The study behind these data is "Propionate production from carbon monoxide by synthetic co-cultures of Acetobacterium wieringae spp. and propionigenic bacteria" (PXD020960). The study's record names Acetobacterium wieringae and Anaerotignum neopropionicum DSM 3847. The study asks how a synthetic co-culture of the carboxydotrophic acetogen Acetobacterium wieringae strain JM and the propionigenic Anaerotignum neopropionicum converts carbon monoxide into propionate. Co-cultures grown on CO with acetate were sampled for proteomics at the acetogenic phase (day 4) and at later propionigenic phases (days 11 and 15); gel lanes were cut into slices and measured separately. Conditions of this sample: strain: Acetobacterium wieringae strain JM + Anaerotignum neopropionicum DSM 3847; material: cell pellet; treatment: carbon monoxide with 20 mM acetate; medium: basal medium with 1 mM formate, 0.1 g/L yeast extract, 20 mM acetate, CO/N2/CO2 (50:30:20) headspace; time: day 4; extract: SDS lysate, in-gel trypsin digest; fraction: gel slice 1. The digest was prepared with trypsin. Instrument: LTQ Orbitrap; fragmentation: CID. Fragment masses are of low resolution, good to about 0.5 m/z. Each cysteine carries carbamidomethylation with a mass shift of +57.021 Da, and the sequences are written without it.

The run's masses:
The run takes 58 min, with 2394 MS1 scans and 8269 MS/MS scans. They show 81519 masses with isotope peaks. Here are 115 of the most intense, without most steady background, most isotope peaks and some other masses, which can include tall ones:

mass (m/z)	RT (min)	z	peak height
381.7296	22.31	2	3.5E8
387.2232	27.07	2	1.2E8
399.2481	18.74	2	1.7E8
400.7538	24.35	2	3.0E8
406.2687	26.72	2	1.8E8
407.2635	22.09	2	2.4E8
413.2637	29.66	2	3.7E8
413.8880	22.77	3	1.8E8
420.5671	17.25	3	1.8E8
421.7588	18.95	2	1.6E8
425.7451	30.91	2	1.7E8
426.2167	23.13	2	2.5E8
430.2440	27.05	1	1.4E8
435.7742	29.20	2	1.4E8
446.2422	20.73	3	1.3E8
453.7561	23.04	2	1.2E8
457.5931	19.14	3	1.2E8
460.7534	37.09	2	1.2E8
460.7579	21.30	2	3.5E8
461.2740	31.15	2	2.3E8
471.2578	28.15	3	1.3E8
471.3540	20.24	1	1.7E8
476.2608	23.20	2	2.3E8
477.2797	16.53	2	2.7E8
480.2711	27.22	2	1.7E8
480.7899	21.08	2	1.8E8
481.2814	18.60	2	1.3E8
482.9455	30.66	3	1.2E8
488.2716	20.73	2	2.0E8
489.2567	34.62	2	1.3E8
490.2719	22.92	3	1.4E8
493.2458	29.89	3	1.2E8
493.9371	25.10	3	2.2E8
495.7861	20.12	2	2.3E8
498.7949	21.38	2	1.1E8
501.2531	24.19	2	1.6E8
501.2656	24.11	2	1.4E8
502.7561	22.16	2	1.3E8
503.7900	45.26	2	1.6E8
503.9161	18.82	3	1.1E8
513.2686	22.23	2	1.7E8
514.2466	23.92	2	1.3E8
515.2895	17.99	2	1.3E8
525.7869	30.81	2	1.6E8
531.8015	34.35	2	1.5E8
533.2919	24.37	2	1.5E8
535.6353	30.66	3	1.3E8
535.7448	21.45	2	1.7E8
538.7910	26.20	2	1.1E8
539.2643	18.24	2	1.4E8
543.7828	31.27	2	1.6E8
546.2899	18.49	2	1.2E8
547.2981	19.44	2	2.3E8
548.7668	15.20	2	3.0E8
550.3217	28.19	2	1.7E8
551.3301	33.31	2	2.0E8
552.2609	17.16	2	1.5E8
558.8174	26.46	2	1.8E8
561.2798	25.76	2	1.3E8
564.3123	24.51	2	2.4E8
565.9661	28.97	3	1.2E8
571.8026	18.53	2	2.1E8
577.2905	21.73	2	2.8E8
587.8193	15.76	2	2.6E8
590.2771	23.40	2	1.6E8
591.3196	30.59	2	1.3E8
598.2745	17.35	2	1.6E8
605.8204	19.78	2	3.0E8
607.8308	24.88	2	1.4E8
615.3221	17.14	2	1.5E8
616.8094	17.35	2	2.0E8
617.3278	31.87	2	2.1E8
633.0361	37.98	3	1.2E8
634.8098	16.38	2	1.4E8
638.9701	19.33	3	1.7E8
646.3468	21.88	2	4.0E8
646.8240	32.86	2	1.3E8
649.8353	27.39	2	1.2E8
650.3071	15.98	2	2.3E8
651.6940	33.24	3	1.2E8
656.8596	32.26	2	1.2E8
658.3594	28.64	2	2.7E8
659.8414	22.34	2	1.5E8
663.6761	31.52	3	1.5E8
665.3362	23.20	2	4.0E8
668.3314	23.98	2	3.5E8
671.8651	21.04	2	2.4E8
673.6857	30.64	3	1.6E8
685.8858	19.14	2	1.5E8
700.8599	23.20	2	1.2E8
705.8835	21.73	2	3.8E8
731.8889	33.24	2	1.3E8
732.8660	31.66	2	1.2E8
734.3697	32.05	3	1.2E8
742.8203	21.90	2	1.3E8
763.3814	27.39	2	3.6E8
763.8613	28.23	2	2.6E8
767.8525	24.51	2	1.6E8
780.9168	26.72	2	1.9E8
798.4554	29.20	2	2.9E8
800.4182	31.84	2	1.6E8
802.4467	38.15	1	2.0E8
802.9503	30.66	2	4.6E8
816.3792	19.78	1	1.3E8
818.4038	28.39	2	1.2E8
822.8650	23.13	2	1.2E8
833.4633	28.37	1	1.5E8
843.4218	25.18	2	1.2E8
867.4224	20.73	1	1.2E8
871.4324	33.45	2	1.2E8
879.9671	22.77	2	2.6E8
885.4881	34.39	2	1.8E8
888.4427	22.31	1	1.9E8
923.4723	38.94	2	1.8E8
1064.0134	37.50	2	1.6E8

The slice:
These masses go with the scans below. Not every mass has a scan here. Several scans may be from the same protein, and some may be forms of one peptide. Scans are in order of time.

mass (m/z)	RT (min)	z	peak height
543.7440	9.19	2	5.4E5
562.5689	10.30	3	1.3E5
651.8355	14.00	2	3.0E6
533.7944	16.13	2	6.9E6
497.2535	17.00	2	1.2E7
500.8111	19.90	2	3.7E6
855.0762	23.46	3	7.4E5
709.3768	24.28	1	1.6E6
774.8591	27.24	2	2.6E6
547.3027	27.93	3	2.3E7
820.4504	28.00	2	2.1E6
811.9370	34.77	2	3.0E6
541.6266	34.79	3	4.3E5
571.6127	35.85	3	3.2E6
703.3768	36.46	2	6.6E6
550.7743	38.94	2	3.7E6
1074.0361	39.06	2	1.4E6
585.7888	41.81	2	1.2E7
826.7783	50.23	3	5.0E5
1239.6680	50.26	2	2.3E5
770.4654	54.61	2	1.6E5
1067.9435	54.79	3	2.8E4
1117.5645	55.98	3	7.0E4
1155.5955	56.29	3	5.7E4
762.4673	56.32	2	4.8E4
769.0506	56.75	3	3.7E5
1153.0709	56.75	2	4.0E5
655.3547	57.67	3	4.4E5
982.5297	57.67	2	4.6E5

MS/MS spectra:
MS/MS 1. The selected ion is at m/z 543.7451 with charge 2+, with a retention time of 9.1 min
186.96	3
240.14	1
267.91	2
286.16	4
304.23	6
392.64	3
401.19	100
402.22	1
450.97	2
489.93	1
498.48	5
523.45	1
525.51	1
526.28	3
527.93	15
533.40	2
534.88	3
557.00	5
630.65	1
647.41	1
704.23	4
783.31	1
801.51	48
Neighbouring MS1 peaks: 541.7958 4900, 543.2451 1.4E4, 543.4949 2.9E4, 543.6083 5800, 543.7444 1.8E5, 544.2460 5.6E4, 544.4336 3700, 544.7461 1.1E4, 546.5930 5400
Marked peaks: y2 at 304.23 | y4 at 533.40 | y6 at 704.23 | y7 at 801.51 | y7 2+ at 401.19 | b2 at 186.96 | a6 at 526.28 | precursor-H2O 2+ at 534.88
Hits:
- EGVPGNNDER [99%]

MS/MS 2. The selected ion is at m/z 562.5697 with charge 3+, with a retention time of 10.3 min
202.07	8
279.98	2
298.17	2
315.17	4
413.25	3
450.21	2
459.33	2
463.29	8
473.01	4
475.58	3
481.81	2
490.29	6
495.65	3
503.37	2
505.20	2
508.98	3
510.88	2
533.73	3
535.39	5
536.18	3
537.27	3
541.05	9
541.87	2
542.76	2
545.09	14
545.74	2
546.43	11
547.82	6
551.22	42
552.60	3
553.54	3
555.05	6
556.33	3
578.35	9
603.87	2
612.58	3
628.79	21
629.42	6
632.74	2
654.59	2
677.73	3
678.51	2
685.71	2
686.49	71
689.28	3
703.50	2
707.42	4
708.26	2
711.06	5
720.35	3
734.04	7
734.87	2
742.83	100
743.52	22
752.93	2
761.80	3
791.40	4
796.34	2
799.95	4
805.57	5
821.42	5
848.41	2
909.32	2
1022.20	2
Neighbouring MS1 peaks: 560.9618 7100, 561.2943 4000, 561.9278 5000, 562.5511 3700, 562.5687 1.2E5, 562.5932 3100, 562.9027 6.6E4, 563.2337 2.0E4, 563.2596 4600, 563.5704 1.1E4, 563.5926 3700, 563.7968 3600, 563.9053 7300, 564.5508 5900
Marked peaks: y4 at 463.29 | y5 at 578.35 | y6 at 707.42 | y7 at 821.42 | y10 2+ at 628.79 | y11 2+ at 686.49 | y12 2+ at 742.83 | y13 2+ at 799.95 | b2 at 202.07 | b3 at 315.17 | b8 2+ at 490.29 | b3-NH3 at 298.17 | b4-NH3 at 413.25 | y9-H2O 2+ or b9-NH3 2+ at 546.43 | y6 isotope at 708.26
Hits:
- SNLDM(+15.99)CKNEDCGVK [99%]

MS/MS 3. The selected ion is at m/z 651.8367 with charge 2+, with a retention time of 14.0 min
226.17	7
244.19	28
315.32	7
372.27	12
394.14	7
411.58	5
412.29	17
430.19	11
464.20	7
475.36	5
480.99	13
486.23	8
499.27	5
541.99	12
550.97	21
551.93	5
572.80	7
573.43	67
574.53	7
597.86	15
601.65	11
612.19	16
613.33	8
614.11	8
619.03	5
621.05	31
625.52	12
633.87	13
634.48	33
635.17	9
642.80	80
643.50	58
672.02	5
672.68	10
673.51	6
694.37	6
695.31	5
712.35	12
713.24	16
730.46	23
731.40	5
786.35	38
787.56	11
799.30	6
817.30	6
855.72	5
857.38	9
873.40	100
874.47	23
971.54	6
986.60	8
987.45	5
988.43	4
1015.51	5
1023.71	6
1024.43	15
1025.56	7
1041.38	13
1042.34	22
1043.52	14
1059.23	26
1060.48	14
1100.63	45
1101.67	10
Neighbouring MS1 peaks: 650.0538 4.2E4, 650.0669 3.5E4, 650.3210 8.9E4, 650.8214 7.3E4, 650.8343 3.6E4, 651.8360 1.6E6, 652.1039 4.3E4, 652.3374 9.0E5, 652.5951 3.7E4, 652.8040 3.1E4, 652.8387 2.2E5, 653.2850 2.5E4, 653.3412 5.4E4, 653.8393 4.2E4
Marked peaks: y2 at 244.19 | y3 at 315.32 | y4 at 372.27 | y5 at 486.23 | y6 at 573.43 | y8 at 786.35 | y9 at 873.40 | y10 at 986.60 | y12 at 1100.63 | y12 2+ at 550.97 | y13 2+ at 601.65 | b5 at 430.19 | b8 at 730.46 | b9 at 817.30 | y2-H2O at 226.17 | b5-H2O at 412.29 | b6-H2O at 499.27 | b8-H2O at 712.35 | b8-NH3 at 713.24 | b9-H2O at 799.30 | b11-NH3 at 971.54 | b12-H2O at 1041.38 | b12-NH3 at 1042.34 | precursor-H2O 2+ at 642.80 | y6 isotope at 574.53 | b8 isotope at 731.40 | y9 isotope at 874.47 | y10 isotope at 987.45 | y12 isotope at 1101.67
Hits:
- TTGGLSNVSNGAPK [99%]

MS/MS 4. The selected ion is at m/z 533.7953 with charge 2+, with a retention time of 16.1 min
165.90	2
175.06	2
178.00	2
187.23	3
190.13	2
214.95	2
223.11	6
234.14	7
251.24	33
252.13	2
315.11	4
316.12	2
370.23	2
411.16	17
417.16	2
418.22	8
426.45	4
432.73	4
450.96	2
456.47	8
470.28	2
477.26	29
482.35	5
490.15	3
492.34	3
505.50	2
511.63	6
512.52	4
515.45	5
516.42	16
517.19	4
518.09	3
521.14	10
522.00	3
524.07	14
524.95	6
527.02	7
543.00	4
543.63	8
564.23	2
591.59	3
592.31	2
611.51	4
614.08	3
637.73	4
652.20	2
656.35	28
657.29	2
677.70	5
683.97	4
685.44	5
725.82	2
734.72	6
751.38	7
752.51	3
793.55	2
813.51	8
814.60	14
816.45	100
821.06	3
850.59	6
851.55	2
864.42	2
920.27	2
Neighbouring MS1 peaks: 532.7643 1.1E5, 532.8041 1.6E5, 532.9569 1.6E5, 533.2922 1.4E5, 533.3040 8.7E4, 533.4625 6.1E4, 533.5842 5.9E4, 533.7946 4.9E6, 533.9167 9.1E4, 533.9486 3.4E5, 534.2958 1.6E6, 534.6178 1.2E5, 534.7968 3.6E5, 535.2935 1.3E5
Marked peaks: y1 at 175.06 | y4 at 456.47 | y6 at 656.35 | y7 at 816.45 | y8 2+ at 477.26 | b2 at 251.24 | b3 at 411.16 | b5 at 611.51 | a2 at 223.11 | y6 isotope at 657.29
Hits:
- IHCISPAIR [99%]

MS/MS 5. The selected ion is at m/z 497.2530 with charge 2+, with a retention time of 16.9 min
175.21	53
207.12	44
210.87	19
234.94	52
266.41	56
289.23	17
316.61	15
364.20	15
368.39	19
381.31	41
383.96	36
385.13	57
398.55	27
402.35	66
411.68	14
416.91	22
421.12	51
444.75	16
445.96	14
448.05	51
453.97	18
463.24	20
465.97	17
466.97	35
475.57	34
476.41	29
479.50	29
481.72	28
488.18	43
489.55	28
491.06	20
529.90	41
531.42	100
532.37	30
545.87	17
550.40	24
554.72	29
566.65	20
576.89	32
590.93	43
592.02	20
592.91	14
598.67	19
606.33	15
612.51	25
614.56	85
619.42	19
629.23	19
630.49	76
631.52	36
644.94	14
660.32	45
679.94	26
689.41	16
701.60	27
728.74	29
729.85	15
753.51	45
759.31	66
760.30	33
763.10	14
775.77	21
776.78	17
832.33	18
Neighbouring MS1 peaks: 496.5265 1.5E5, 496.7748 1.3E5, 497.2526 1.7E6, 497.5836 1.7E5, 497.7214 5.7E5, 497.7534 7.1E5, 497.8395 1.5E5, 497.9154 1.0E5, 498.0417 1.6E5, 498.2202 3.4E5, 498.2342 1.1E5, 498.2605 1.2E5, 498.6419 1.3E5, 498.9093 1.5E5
Marked peaks: y1 at 175.21 | y2 at 289.23 | y3 at 402.35 | y4 at 531.42 | y4 2+ at 266.41 | y5 at 630.49 | y6 at 759.31 | b3 at 364.20 | b4 at 463.24 | a2 at 207.12 | precursor-H2O 2+ at 488.18 | y4 isotope at 532.37 | y5 isotope at 631.52 | y6 isotope at 760.30
Hits:
- YAEVEINR [99%]

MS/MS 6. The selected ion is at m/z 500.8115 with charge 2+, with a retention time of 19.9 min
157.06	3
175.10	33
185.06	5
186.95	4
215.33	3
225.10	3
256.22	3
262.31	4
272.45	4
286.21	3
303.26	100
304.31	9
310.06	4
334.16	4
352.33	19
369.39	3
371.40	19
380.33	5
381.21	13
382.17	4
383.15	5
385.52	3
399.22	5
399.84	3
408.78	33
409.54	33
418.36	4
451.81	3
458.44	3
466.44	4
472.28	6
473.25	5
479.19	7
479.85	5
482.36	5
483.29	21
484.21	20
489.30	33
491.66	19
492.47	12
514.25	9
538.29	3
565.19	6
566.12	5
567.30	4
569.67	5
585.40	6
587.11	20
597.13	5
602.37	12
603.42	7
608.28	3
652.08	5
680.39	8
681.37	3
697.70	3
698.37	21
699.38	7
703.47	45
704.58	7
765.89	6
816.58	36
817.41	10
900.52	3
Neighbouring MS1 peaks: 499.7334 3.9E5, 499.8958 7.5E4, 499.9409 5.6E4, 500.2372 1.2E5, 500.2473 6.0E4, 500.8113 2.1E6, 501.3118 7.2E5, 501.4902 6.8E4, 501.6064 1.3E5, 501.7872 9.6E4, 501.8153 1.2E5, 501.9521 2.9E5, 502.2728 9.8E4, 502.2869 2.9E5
Marked peaks: y1 at 175.10 | y2 at 303.26 | y3 at 418.36 | y4 at 489.30 | y5 at 602.37 | y6 at 703.47 | y6 2+ at 352.33 | y7 at 816.58 | y7 2+ at 408.78 | b2 at 185.06 | b4 at 399.22 | b7 at 698.37 | y2-NH3 at 286.21 | y4-NH3 at 472.28 | y5-NH3 at 585.40 | b4-H2O at 381.21 | b7-H2O at 680.39 | precursor-H2O 2+ at 491.66 | b4-H2O isotope at 382.17 | b7-H2O isotope at 681.37 | b7 isotope at 699.38 | y6 isotope at 704.58 | y7 isotope at 817.41
Hits:
- AILTLADKR [99%]

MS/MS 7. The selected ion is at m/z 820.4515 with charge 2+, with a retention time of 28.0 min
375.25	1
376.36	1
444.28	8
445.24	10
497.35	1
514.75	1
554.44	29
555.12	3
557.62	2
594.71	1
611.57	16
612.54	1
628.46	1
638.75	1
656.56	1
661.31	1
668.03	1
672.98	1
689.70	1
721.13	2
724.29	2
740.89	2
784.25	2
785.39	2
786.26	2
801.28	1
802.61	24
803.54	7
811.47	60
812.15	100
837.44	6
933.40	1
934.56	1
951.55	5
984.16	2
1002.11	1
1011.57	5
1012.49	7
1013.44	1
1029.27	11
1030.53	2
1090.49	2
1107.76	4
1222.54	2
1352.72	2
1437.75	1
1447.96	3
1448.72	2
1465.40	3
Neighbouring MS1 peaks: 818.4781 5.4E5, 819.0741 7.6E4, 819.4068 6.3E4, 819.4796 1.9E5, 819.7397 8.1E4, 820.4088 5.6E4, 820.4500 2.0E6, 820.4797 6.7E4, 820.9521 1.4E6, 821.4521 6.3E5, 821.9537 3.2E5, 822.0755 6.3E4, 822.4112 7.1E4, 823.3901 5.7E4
Marked peaks: y5 at 611.57 | y7 at 837.44 | y8 at 951.55 | y9 at 1107.76 | y9 2+ at 554.44 | b9 at 1029.27 | b12 at 1352.72 | y9-NH3 at 1090.49 | b9-H2O at 1011.57 | b9-NH3 at 1012.49 | b13-H2O at 1447.96 | precursor-H2O 2+ at 811.47 | y5 isotope at 612.54 | b9-NH3 isotope at 1013.44
Hits:
- QAFADRNPEPILLR [99%]

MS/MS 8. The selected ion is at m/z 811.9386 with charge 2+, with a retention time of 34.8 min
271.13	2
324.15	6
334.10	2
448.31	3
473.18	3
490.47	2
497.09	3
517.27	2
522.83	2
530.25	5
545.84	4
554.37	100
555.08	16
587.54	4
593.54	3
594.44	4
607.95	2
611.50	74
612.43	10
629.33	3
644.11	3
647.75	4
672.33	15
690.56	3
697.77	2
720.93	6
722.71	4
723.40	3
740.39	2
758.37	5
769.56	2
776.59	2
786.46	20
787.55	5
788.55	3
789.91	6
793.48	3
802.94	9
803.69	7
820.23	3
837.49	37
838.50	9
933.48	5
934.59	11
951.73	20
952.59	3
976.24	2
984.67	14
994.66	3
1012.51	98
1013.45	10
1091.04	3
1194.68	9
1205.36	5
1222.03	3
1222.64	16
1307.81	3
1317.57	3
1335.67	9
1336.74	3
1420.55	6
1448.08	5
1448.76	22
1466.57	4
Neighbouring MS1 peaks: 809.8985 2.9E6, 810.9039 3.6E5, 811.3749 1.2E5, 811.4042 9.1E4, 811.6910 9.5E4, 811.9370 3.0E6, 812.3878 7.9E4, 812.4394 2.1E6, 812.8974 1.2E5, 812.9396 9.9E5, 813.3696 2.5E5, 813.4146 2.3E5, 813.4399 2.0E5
Relative to scan 7, this peptide measures about 17.03 Da lighter. The peaks in common include scan 7's y5, y7, y8 and y9 2+. Moved by the same mass: scan 7's b9 to 1012.51, b12 to 1335.67.
Marked peaks: y5 at 611.50 | y6 at 740.39 | y7 at 837.49 | y8 at 951.73 | y9 2+ at 554.37 | y12 2+ at 720.93 | b6 at 672.33 | b7 at 786.46 | b9 at 1012.51 | b12 at 1335.67 | b13 at 1448.76 | y2-NH3 at 271.13 | y5-H2O at 593.54 | y5-NH3 at 594.44 | y6-NH3 at 723.40 | y8-NH3 at 934.59 | a7 at 758.37 | a11 at 1194.68 | b11 or y10 at 1222.64 | precursor-H2O 2+ at 802.94 | y5 isotope at 612.43 | b7 isotope at 787.55 | y7 isotope at 838.50 | y8 isotope at 952.59 | b9 isotope at 1013.45 | b12 isotope at 1336.74
Hits:
- (-17.03)-QAFADRNPEPILLR [99%]

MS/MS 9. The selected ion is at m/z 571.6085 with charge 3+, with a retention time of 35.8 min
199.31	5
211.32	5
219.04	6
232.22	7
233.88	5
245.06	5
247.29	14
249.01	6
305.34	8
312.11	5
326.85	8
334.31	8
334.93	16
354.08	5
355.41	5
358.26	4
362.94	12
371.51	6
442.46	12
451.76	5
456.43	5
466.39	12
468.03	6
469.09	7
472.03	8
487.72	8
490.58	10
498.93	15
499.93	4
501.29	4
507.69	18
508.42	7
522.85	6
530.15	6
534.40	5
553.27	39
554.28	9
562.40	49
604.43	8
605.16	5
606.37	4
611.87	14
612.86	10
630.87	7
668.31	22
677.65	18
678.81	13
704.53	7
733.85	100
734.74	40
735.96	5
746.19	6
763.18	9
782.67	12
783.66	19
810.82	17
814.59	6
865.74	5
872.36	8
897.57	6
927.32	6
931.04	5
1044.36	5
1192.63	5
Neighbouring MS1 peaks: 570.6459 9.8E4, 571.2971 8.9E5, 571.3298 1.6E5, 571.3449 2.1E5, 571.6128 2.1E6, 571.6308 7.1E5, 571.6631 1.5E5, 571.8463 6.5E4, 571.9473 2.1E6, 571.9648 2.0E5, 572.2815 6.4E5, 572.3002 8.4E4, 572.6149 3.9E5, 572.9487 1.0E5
Marked peaks: none made
Hits: no reliable match

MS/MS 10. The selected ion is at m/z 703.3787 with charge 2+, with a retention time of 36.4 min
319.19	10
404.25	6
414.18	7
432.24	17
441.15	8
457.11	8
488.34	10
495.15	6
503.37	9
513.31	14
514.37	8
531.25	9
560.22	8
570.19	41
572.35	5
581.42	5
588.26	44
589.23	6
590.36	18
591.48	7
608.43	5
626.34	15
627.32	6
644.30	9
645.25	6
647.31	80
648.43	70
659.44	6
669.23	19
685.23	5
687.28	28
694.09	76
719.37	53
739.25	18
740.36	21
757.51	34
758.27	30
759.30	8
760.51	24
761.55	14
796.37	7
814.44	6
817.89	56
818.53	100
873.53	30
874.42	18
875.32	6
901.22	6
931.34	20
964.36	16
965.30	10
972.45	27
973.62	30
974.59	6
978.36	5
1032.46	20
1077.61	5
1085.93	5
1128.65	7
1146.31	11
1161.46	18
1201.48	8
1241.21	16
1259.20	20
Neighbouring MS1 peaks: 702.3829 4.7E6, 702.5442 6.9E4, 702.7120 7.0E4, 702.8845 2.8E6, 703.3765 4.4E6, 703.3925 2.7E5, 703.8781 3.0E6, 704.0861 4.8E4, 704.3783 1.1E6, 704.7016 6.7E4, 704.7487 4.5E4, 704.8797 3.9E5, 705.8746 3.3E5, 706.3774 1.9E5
Marked peaks: y4 at 488.34 | y6 at 719.37 | y7 at 818.53 | y8 at 931.34 | y9 at 1032.46 | y10 at 1161.46 | y10 2+ at 581.42 | y11 2+ at 647.31 | b5 at 588.26 | b6 at 687.28 | b10 at 1146.31 | y10-H2O 2+ at 572.35 | b4-H2O at 457.11 | b5-H2O at 570.19 | b6-H2O at 669.23 | b7-H2O at 740.36 | a5 at 560.22 | precursor-H2O 2+ at 694.09 | b5 isotope at 589.23
Hits:
- LMETIVACDIIK [99%]

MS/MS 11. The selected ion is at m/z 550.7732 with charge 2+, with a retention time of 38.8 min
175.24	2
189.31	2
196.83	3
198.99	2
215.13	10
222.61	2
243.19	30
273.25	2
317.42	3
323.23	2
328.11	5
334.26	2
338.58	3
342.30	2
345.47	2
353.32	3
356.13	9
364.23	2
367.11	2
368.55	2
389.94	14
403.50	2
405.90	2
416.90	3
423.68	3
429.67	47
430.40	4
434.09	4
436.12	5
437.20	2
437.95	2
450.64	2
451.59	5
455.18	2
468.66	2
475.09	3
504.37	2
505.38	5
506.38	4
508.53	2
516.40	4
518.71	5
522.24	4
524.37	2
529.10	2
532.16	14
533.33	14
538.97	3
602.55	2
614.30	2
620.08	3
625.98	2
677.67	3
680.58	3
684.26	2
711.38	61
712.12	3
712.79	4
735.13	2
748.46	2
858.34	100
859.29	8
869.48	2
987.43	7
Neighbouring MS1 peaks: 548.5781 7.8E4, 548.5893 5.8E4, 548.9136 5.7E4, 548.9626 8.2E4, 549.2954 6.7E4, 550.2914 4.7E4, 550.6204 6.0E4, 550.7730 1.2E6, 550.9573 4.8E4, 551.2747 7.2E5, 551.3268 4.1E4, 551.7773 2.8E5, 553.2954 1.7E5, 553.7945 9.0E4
Marked peaks: y1 at 175.24 | y5 at 711.38 | y5 2+ at 356.13 | y6 at 858.34 | y6 2+ at 429.67 | y7 at 987.43 | b2 at 243.19 | b3 at 389.94 | a2 at 215.13 | y6 isotope at 859.29
Hits:
- IEFPFEYR [99%]

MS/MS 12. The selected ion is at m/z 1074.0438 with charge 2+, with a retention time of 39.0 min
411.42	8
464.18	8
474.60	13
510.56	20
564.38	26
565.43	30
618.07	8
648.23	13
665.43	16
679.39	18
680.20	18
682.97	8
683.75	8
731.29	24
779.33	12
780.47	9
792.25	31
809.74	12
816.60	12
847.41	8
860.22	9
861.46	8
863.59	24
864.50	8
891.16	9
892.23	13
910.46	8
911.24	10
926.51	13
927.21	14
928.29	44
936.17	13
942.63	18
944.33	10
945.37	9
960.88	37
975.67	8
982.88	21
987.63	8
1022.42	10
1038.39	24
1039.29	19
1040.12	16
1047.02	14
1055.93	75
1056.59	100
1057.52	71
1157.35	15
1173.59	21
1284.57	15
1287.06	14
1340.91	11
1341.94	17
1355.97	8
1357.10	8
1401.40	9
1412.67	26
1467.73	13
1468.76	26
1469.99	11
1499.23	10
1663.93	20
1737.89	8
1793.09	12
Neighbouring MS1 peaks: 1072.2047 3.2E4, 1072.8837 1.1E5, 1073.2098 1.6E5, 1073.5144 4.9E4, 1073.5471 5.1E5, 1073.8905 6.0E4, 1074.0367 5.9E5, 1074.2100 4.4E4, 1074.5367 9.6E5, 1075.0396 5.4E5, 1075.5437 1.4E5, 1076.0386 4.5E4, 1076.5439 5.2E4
Marked peaks: y5 at 564.38 | y6 at 679.39 | y7 at 792.25 | y8 at 863.59 | y15 at 1663.93 | y16 at 1793.09 | y17 2+ at 960.88 | b8 at 975.67 | b11 at 1284.57 | b13 at 1468.76 | b16-H2O at 1737.89 | b9-H2O or y10-NH3 at 1056.59 | y8 isotope at 864.50
Hits:
- ILQEN(+0.98)FDNVPIALDTANMK [50%]
- LLQEN(+0.98)FDNVPIALDTANMK [50%]
Mass alone cannot separate the I and L versions.

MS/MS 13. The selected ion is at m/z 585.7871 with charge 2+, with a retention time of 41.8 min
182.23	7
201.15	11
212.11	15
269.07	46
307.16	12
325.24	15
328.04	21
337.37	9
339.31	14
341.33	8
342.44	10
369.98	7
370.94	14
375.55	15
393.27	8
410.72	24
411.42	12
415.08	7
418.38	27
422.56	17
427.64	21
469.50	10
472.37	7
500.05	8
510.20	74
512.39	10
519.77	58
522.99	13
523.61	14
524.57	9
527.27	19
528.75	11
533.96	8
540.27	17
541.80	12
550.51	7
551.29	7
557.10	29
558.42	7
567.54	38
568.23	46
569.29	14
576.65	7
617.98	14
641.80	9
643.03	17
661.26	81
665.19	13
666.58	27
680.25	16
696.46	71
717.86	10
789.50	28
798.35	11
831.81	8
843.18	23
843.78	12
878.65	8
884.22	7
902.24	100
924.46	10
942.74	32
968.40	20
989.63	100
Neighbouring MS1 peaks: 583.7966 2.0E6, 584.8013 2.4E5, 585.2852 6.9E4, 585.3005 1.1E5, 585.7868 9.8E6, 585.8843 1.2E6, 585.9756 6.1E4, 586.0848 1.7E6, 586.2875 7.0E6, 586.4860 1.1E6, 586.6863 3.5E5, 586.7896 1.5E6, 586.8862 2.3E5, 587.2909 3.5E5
Marked peaks: none made
Hits: not identified

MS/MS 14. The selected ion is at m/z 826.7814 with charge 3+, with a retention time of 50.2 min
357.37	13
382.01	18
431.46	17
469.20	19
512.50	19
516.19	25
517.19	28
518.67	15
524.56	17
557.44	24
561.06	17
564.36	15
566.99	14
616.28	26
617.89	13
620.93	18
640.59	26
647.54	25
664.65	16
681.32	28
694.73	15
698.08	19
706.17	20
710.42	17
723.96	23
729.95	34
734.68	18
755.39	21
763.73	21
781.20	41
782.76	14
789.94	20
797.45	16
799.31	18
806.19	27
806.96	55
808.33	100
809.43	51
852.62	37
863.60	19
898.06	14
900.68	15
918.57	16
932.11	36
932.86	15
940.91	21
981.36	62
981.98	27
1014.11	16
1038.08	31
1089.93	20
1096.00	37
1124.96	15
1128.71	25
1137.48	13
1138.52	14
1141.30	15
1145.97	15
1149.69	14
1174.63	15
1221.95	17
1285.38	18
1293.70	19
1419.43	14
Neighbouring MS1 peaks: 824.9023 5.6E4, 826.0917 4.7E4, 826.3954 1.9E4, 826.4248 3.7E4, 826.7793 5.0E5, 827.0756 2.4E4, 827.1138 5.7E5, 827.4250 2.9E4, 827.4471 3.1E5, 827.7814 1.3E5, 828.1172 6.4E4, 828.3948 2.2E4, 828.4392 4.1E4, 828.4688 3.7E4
Marked peaks: y4 at 517.19 | y5 at 616.28 | y8 at 900.68 | y10 at 1128.71 | y17 2+ at 863.60 | y21 2+ at 1089.93 | b6 at 640.59 | b8 at 852.62 | b13 at 1293.70 | b13 2+ at 647.54 | b16 2+ at 789.94 | b19 2+ at 932.11 | b20 2+ at 981.36 | b21 2+ at 1038.08 | b16-H2O 2+ at 781.20
Hits:
- TQAEPILVDGLGVGDIGNIVLNDR [90%]

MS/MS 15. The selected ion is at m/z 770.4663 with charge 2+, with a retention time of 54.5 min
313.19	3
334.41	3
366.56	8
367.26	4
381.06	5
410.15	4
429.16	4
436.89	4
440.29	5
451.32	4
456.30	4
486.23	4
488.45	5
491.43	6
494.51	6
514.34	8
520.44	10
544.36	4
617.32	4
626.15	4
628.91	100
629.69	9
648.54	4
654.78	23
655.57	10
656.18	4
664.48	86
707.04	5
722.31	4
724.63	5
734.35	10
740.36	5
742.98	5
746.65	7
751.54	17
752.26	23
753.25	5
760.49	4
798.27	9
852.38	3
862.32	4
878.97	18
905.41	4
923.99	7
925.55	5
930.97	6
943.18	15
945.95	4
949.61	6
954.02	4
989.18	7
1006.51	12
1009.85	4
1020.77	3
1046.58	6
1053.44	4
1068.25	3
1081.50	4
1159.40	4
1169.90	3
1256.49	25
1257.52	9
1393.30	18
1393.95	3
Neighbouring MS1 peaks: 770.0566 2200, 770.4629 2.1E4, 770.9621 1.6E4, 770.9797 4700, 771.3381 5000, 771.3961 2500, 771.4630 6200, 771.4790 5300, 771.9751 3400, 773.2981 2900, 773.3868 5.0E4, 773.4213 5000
Marked peaks: y4 at 520.44 | y6 at 746.65 | y9 at 1046.58 | y11 at 1256.49 | y11 2+ at 628.91 | y12 2+ at 664.48 | b5 at 494.51 | b10 at 1020.77 | b13 at 1393.95 | b7-NH3 at 648.54 | y11 isotope at 1257.52
Hits:
- LVAPLGNELIM(+15.99)LLK [99%]

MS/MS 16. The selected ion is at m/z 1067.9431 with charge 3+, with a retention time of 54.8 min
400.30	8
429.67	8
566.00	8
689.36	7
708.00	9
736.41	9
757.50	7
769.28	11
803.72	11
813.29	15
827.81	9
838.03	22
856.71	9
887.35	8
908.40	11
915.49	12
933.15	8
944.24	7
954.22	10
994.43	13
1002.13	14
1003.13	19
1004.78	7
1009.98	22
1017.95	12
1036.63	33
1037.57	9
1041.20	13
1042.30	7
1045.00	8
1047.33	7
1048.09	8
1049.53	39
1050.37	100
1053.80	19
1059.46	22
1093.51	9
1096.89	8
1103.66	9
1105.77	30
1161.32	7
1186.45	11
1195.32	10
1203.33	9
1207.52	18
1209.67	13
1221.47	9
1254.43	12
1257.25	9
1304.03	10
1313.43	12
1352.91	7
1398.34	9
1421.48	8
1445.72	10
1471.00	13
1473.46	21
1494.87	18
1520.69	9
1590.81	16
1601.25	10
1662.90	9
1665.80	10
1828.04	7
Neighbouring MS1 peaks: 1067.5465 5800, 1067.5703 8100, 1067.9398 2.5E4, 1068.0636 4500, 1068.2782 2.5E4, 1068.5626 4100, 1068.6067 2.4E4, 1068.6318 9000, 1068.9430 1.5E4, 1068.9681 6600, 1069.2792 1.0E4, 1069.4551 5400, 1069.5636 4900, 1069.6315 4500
Marked peaks: y6 at 689.36 | y8 at 887.35 | y20 2+ at 1048.09 | y23 2+ at 1195.32 | b8 at 813.29 | b21 2+ at 1045.00 | b24 2+ at 1207.52 | b25 2+ at 1257.25 | b28 2+ at 1421.48 | y14-NH3 at 1494.87
Hits:
- LALGELSEPVVLPAEGDIIGNNLVVIQSTIK [60%]
- something else [40%]

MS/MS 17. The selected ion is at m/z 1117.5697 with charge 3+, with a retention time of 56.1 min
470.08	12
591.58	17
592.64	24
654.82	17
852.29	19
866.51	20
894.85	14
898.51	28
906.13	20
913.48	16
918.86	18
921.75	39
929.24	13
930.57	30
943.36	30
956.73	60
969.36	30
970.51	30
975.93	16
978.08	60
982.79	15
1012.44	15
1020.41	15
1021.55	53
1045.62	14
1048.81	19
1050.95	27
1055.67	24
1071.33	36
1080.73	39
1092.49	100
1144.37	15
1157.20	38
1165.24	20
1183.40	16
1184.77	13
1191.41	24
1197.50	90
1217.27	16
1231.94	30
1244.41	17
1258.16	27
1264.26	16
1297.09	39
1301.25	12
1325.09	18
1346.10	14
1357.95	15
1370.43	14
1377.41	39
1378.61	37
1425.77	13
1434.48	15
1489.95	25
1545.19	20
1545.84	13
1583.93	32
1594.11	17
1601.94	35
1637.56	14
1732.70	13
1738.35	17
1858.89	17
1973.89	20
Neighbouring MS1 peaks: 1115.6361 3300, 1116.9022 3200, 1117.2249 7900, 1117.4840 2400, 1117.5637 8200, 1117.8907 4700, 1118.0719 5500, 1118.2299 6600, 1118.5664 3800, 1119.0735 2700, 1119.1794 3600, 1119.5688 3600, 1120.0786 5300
Marked peaks: y8 at 906.13 | y9 at 1021.55 | y10 at 1092.49 | y11 at 1191.41 | y13 at 1377.41 | y22 2+ at 1217.27 | b11 at 1045.62 | b17 2+ at 866.51 | b18 2+ at 930.57 | b23 2+ at 1165.24 | b25 2+ at 1258.16 | b30 2+ at 1545.19 | b31 2+ at 1601.94 | b19-H2O 2+ at 978.08
Hits:
- LASGDM(+15.99)AAAIKVENTQDQLGEVADALFEIADK as its M+1 isotope [70%]
- LASGDM(+15.99)AAAIKVEN(+0.98)TQDQLGEVADALFEIADK [10%]
- something else [20%]
Deamidation and a 13C precursor both add about 1 Da.

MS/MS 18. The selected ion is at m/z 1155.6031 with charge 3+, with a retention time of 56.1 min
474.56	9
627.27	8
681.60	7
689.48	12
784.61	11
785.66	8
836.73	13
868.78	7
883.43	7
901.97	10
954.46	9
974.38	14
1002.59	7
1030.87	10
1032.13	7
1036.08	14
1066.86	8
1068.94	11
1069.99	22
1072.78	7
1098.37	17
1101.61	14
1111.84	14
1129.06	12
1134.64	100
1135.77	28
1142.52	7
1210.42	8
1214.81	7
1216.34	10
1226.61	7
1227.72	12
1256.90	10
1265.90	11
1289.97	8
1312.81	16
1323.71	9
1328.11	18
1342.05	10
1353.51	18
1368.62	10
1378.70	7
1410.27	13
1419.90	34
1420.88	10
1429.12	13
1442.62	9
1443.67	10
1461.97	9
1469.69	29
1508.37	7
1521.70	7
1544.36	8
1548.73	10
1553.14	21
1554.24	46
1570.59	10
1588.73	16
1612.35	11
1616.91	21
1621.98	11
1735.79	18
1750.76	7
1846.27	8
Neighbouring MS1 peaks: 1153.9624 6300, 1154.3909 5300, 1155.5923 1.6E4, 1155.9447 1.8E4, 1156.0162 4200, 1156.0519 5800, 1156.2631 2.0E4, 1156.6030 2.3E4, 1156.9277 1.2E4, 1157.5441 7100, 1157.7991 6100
Marked peaks: none made
Hits: not identified

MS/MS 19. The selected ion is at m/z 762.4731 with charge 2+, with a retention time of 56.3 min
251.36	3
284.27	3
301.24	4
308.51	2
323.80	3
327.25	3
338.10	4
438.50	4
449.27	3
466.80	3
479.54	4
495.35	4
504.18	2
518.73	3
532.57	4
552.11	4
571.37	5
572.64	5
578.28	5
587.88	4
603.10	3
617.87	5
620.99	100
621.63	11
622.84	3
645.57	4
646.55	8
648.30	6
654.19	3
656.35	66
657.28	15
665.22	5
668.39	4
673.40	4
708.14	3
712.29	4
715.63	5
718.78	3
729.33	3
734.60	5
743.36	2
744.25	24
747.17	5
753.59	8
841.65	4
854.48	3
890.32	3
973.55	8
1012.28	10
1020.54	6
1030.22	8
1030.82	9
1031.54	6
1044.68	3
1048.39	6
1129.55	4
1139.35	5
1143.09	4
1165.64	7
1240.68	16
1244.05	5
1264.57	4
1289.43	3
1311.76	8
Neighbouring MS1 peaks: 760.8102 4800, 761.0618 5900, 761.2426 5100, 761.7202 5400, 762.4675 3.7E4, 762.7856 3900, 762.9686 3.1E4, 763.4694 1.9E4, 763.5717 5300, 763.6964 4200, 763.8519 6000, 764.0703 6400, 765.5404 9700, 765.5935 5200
Against scan 15, this peptide measures about 15.99 Da lighter. Shared peaks include scan 15's b10. Shifted by that mass, divided by the ion's charge: that scan's y4 to 504.18, y11 to 1240.68, y11 2+ to 620.99, y12 2+ to 656.35.
Marked peaks: y4 at 504.18 | y8 at 973.55 | y11 at 1240.68 | y11 2+ at 620.99 | y12 at 1311.76 | y12 2+ at 656.35 | b3 at 284.27 | b10 at 1020.54 | b7-NH3 at 648.30 | precursor-H2O 2+ at 753.59
Hits:
- LVAPLGNELIMLLK [90%]

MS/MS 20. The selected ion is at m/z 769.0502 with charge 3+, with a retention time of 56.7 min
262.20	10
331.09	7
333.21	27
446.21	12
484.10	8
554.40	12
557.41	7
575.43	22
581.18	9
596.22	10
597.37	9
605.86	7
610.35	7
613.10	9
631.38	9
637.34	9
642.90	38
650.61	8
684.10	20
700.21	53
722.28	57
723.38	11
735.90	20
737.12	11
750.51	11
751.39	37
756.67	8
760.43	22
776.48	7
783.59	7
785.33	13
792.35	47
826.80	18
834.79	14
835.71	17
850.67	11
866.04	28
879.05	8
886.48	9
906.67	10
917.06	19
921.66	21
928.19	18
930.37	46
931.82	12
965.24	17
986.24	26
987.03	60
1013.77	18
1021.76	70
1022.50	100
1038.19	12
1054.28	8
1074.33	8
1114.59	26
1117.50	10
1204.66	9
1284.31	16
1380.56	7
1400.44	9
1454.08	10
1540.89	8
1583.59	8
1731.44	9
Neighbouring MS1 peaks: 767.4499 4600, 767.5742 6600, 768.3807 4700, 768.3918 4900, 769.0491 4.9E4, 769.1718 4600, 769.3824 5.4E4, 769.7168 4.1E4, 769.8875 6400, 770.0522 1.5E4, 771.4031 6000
Marked peaks: y2 at 262.20 | y3 at 333.21 | y4 at 446.21 | y5 at 575.43 | y6 at 722.28 | y7 at 835.71 | y8 at 906.67 | y9 at 1021.76 | y11 2+ at 596.22 | y17 2+ at 931.82 | b10 at 1114.59 | b12 2+ at 642.90 | b13 2+ at 700.21 | b14 2+ at 735.90 | b15 at 1583.59 | b15 2+ at 792.35 | b16 2+ at 866.04 | b17 2+ at 930.37 | b18 2+ at 987.03 | b19 2+ at 1022.50 | y5-H2O at 557.41 | b5-H2O at 554.40 | b15-H2O 2+ at 783.59 | b17-H2O 2+ at 921.66 | b19-H2O 2+ at 1013.77 | y6 isotope at 723.38
Hits:
- VENTQDQLGEVADALFEIADK [99%]

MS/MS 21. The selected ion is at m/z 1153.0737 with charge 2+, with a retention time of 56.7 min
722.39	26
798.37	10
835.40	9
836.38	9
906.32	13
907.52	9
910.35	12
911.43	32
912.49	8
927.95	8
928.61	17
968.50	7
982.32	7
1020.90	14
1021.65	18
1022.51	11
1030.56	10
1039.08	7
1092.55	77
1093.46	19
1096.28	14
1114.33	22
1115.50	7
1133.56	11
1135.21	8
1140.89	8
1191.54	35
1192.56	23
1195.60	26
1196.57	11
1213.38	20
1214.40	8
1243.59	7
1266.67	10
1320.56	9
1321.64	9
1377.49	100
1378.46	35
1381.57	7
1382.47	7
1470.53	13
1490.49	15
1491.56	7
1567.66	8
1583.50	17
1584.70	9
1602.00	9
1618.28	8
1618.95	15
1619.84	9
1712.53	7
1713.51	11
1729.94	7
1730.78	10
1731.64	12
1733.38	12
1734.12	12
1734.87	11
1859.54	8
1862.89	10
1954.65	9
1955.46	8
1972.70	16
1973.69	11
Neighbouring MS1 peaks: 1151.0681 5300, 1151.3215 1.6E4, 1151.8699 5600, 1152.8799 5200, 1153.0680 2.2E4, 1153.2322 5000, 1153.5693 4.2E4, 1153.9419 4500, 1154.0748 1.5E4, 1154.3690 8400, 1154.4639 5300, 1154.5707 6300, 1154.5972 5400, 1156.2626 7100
The same neutral mass as scan 20, in a different charge state and at about the same time. The peaks in common include scan 20's b10, b15, y6, y7 and y8.
Marked peaks: y6 at 722.39 | y7 at 835.40 | y8 at 906.32 | y10 at 1092.55 | y11 at 1191.54 | y12 at 1320.56 | y13 at 1377.49 | y14 at 1490.49 | y18 2+ at 982.32 | y19 2+ at 1039.08 | b10 at 1114.33 | b11 at 1213.38 | b14 at 1470.53 | b15 at 1583.50 | b16 at 1730.78 | b17 at 1859.54 | b18 at 1972.70 | b7-NH3 at 798.37 | b8-H2O at 910.35 | b8-NH3 at 911.43 | b9-NH3 at 968.50 | b10-H2O at 1096.28 | b13-H2O at 1381.57 | b16-H2O at 1712.53 | b16-NH3 at 1713.51 | b18-H2O at 1954.65 | b8-NH3 isotope at 912.49 | y10 isotope at 1093.46 | b10 isotope at 1115.50 | y11 isotope at 1192.56 | b11 isotope at 1214.40 | y12 isotope at 1321.64 | y13 isotope at 1378.46 | y14 isotope at 1491.56 | b16 isotope at 1731.64 | b18-H2O isotope at 1955.46 | b18 isotope at 1973.69
Hits:
- VENTQDQLGEVADALFEIADK [90%]

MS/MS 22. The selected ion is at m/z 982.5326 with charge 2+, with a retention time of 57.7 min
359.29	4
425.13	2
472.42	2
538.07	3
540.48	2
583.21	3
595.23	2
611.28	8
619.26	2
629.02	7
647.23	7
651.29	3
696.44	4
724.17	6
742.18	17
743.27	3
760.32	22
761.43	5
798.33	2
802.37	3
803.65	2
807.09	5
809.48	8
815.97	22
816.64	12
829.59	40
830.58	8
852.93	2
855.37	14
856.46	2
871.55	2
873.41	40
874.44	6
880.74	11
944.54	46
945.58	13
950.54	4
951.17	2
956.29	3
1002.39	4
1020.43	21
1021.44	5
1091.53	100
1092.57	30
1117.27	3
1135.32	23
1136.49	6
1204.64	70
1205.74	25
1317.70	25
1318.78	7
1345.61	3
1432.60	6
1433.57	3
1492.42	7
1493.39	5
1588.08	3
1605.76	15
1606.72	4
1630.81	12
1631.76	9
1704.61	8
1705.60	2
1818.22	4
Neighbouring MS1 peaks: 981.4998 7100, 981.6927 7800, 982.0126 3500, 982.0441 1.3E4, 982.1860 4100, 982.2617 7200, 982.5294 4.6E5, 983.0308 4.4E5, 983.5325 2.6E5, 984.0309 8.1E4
Marked peaks: y3 at 359.29 | y4 at 472.42 | y7 at 829.59 | y8 at 944.54 | y9 at 1091.53 | y10 at 1204.64 | y11 at 1317.70 | y12 at 1432.60 | y14 at 1630.81 | y14 2+ at 815.97 | y15 2+ at 880.74 | b6 at 647.23 | b7 at 760.32 | b8 at 873.41 | b9 at 1020.43 | b10 at 1135.32 | b12 at 1345.61 | b13 at 1492.42 | b14 at 1605.76 | b15 at 1704.61 | b6-H2O at 629.02 | b7-H2O at 742.18 | b8-H2O at 855.37 | b9-H2O at 1002.39 | b10-H2O at 1117.27 | b7-H2O isotope at 743.27 | b7 isotope at 761.43 | y7 isotope at 830.58 | b8-H2O isotope at 856.46 | b8 isotope at 874.44 | y8 isotope at 945.58 | b9 isotope at 1021.44 | y9 isotope at 1092.57 | b10 isotope at 1136.49 | y10 isotope at 1205.74 | y11 isotope at 1318.78 | y12 isotope at 1433.57 | b13 isotope at 1493.39 | b14 isotope at 1606.72 | y14 isotope at 1631.76 | b15 isotope at 1705.60
Hits:
- GM(+15.99)EPTDLLFDPLFIVIK [99%]

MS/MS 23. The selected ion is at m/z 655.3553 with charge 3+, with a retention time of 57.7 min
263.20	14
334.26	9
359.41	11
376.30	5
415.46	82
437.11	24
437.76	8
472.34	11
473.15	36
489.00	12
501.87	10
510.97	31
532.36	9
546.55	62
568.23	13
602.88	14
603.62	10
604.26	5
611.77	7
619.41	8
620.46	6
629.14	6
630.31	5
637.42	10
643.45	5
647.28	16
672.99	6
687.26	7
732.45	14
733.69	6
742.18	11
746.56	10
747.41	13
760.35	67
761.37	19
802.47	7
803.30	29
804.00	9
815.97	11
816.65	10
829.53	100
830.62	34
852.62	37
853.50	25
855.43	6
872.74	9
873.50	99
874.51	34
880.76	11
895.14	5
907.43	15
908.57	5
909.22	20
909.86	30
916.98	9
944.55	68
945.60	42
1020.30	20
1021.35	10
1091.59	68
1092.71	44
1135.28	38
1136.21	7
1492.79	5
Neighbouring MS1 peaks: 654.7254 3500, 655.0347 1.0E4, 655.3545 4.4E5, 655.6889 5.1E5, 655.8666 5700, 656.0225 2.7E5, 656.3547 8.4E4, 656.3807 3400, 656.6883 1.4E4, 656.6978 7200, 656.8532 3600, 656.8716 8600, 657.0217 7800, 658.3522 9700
Same neutral mass as scan 22, at another charge and at about the same time. The peaks in common include that scan's b13, y3, y4, y7, y8, y9, y14 2+ and y15 2+.
Marked peaks: y3 at 359.41 | y4 at 472.34 | y5 at 619.41 | y6 at 732.45 | y7 at 829.53 | y7 2+ at 415.46 | y8 at 944.55 | y8 2+ at 473.15 | y9 at 1091.59 | y9 2+ at 546.55 | y10 2+ at 602.88 | y14 2+ at 815.97 | y15 2+ at 880.76 | b3 at 334.26 | b5 at 532.36 | b6 at 647.28 | b7 at 760.35 | b8 at 873.50 | b8 2+ at 437.11 | b9 at 1020.30 | b9 2+ at 510.97 | b10 at 1135.28 | b10 2+ at 568.23 | b13 at 1492.79 | b14 2+ at 803.30 | b15 2+ at 852.62 | b16 2+ at 909.86 | b6-H2O at 629.14 | b7-H2O at 742.18 | b8-H2O at 855.43 | b9-H2O 2+ at 501.87 | b7 isotope at 761.37 | y7 isotope at 830.62 | b8 isotope at 874.51 | y8 isotope at 945.60 | b9 isotope at 1021.35 | y9 isotope at 1092.71 | b10 isotope at 1136.21
Hits:
- GM(+15.99)EPTDLLFDPLFIVIK [99%]

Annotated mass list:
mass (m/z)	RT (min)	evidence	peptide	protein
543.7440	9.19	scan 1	EGVPGNNDER	Carbon monoxide dehydrogenase (A0A5D0WWA0)
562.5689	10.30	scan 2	SNLDM(+15.99)CKNEDCGVK	HAMP domain-containing protein (A0A5D0WW75)
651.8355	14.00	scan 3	TTGGLSNVSNGAPK	Carbon monoxide dehydrogenase (A0A5D0WWA0)
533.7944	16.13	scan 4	IHCISPAIR	Carbon monoxide dehydrogenase (A0A5D0WWA0)
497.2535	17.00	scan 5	YAEVEINR	HAMP domain-containing protein (A0A5D0WW75)
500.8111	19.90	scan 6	AILTLADKR	HAMP domain-containing protein (A0A5D0WW75)
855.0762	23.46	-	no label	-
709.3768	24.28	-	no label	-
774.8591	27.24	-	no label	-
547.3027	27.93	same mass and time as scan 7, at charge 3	QAFADRNPEPILLR	Carbon monoxide dehydrogenase (A0A5D0WWA0)
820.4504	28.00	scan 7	QAFADRNPEPILLR	Carbon monoxide dehydrogenase (A0A5D0WWA0)
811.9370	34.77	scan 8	(-17.03)-QAFADRNPEPILLR	Carbon monoxide dehydrogenase (A0A5D0WWA0)
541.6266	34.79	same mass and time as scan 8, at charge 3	(-17.03)-QAFADRNPEPILLR	Carbon monoxide dehydrogenase (A0A5D0WWA0)
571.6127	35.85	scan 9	no label	-
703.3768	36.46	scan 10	LMETIVACDIIK	Carbon monoxide dehydrogenase (A0A5D0WWA0)
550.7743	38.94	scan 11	IEFPFEYR	HAMP domain-containing protein (A0A5D0WW75)
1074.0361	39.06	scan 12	ILQEN(+0.98)FDNVPIALDTANMK (I or L uncertain)	Carbon monoxide dehydrogenase (A0A5D0WWA0)
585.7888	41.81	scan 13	no label	-
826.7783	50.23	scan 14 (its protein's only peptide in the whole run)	TQAEPILVDGLGVGDIGNIVLNDR	rnjA (rests on one peptide)
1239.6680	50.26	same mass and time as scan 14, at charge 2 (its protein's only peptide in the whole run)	TQAEPILVDGLGVGDIGNIVLNDR	rnjA (rests on one peptide)
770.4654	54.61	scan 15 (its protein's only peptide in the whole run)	LVAPLGNELIM(+15.99)LLK	Amino acid ABC transporter permease (A0A1F2PK86) (rests on one peptide)
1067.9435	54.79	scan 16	LALGELSEPVVLPAEGDIIGNNLVVIQSTIK (uncertain)	HAMP domain-containing protein (A0A5D0WW75), if the peptide is right
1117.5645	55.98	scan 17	LASGDM(+15.99)AAAIKVENTQDQLGEVADALFEIADK as its M+1 isotope (uncertain)	HAMP domain-containing protein (A0A5D0WW75), if the peptide is right
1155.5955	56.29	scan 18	no label	-
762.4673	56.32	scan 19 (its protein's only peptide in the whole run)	LVAPLGNELIMLLK	Amino acid ABC transporter permease (A0A1F2PK86) (rests on one peptide)
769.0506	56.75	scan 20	VENTQDQLGEVADALFEIADK	HAMP domain-containing protein (A0A5D0WW75)
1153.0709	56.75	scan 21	VENTQDQLGEVADALFEIADK	HAMP domain-containing protein (A0A5D0WW75)
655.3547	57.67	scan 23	GM(+15.99)EPTDLLFDPLFIVIK	Carbon monoxide dehydrogenase (A0A5D0WWA0)
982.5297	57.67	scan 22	GM(+15.99)EPTDLLFDPLFIVIK	Carbon monoxide dehydrogenase (A0A5D0WWA0)

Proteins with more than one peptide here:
- Scans 1, 3, 4, 7, 8, 10, 12, 22 and 23: 7 peptides of Carbon monoxide dehydrogenase (FXB42_03310, A0A5D0WWA0). These scans cover residues 11-33, 66-84, 131-140, 155-171, 194-207 and 238-249 of its 261 residues.
- Scans 2, 5, 6, 11, 20 and 21: 5 peptides of HAMP domain-containing protein (FXB42_02110, A0A5D0WW75). These scans cover residues 95-115, 197-205, 259-272, 280-287 and 324-331 of its 769 residues. Scans 16 and 17 may belong here too.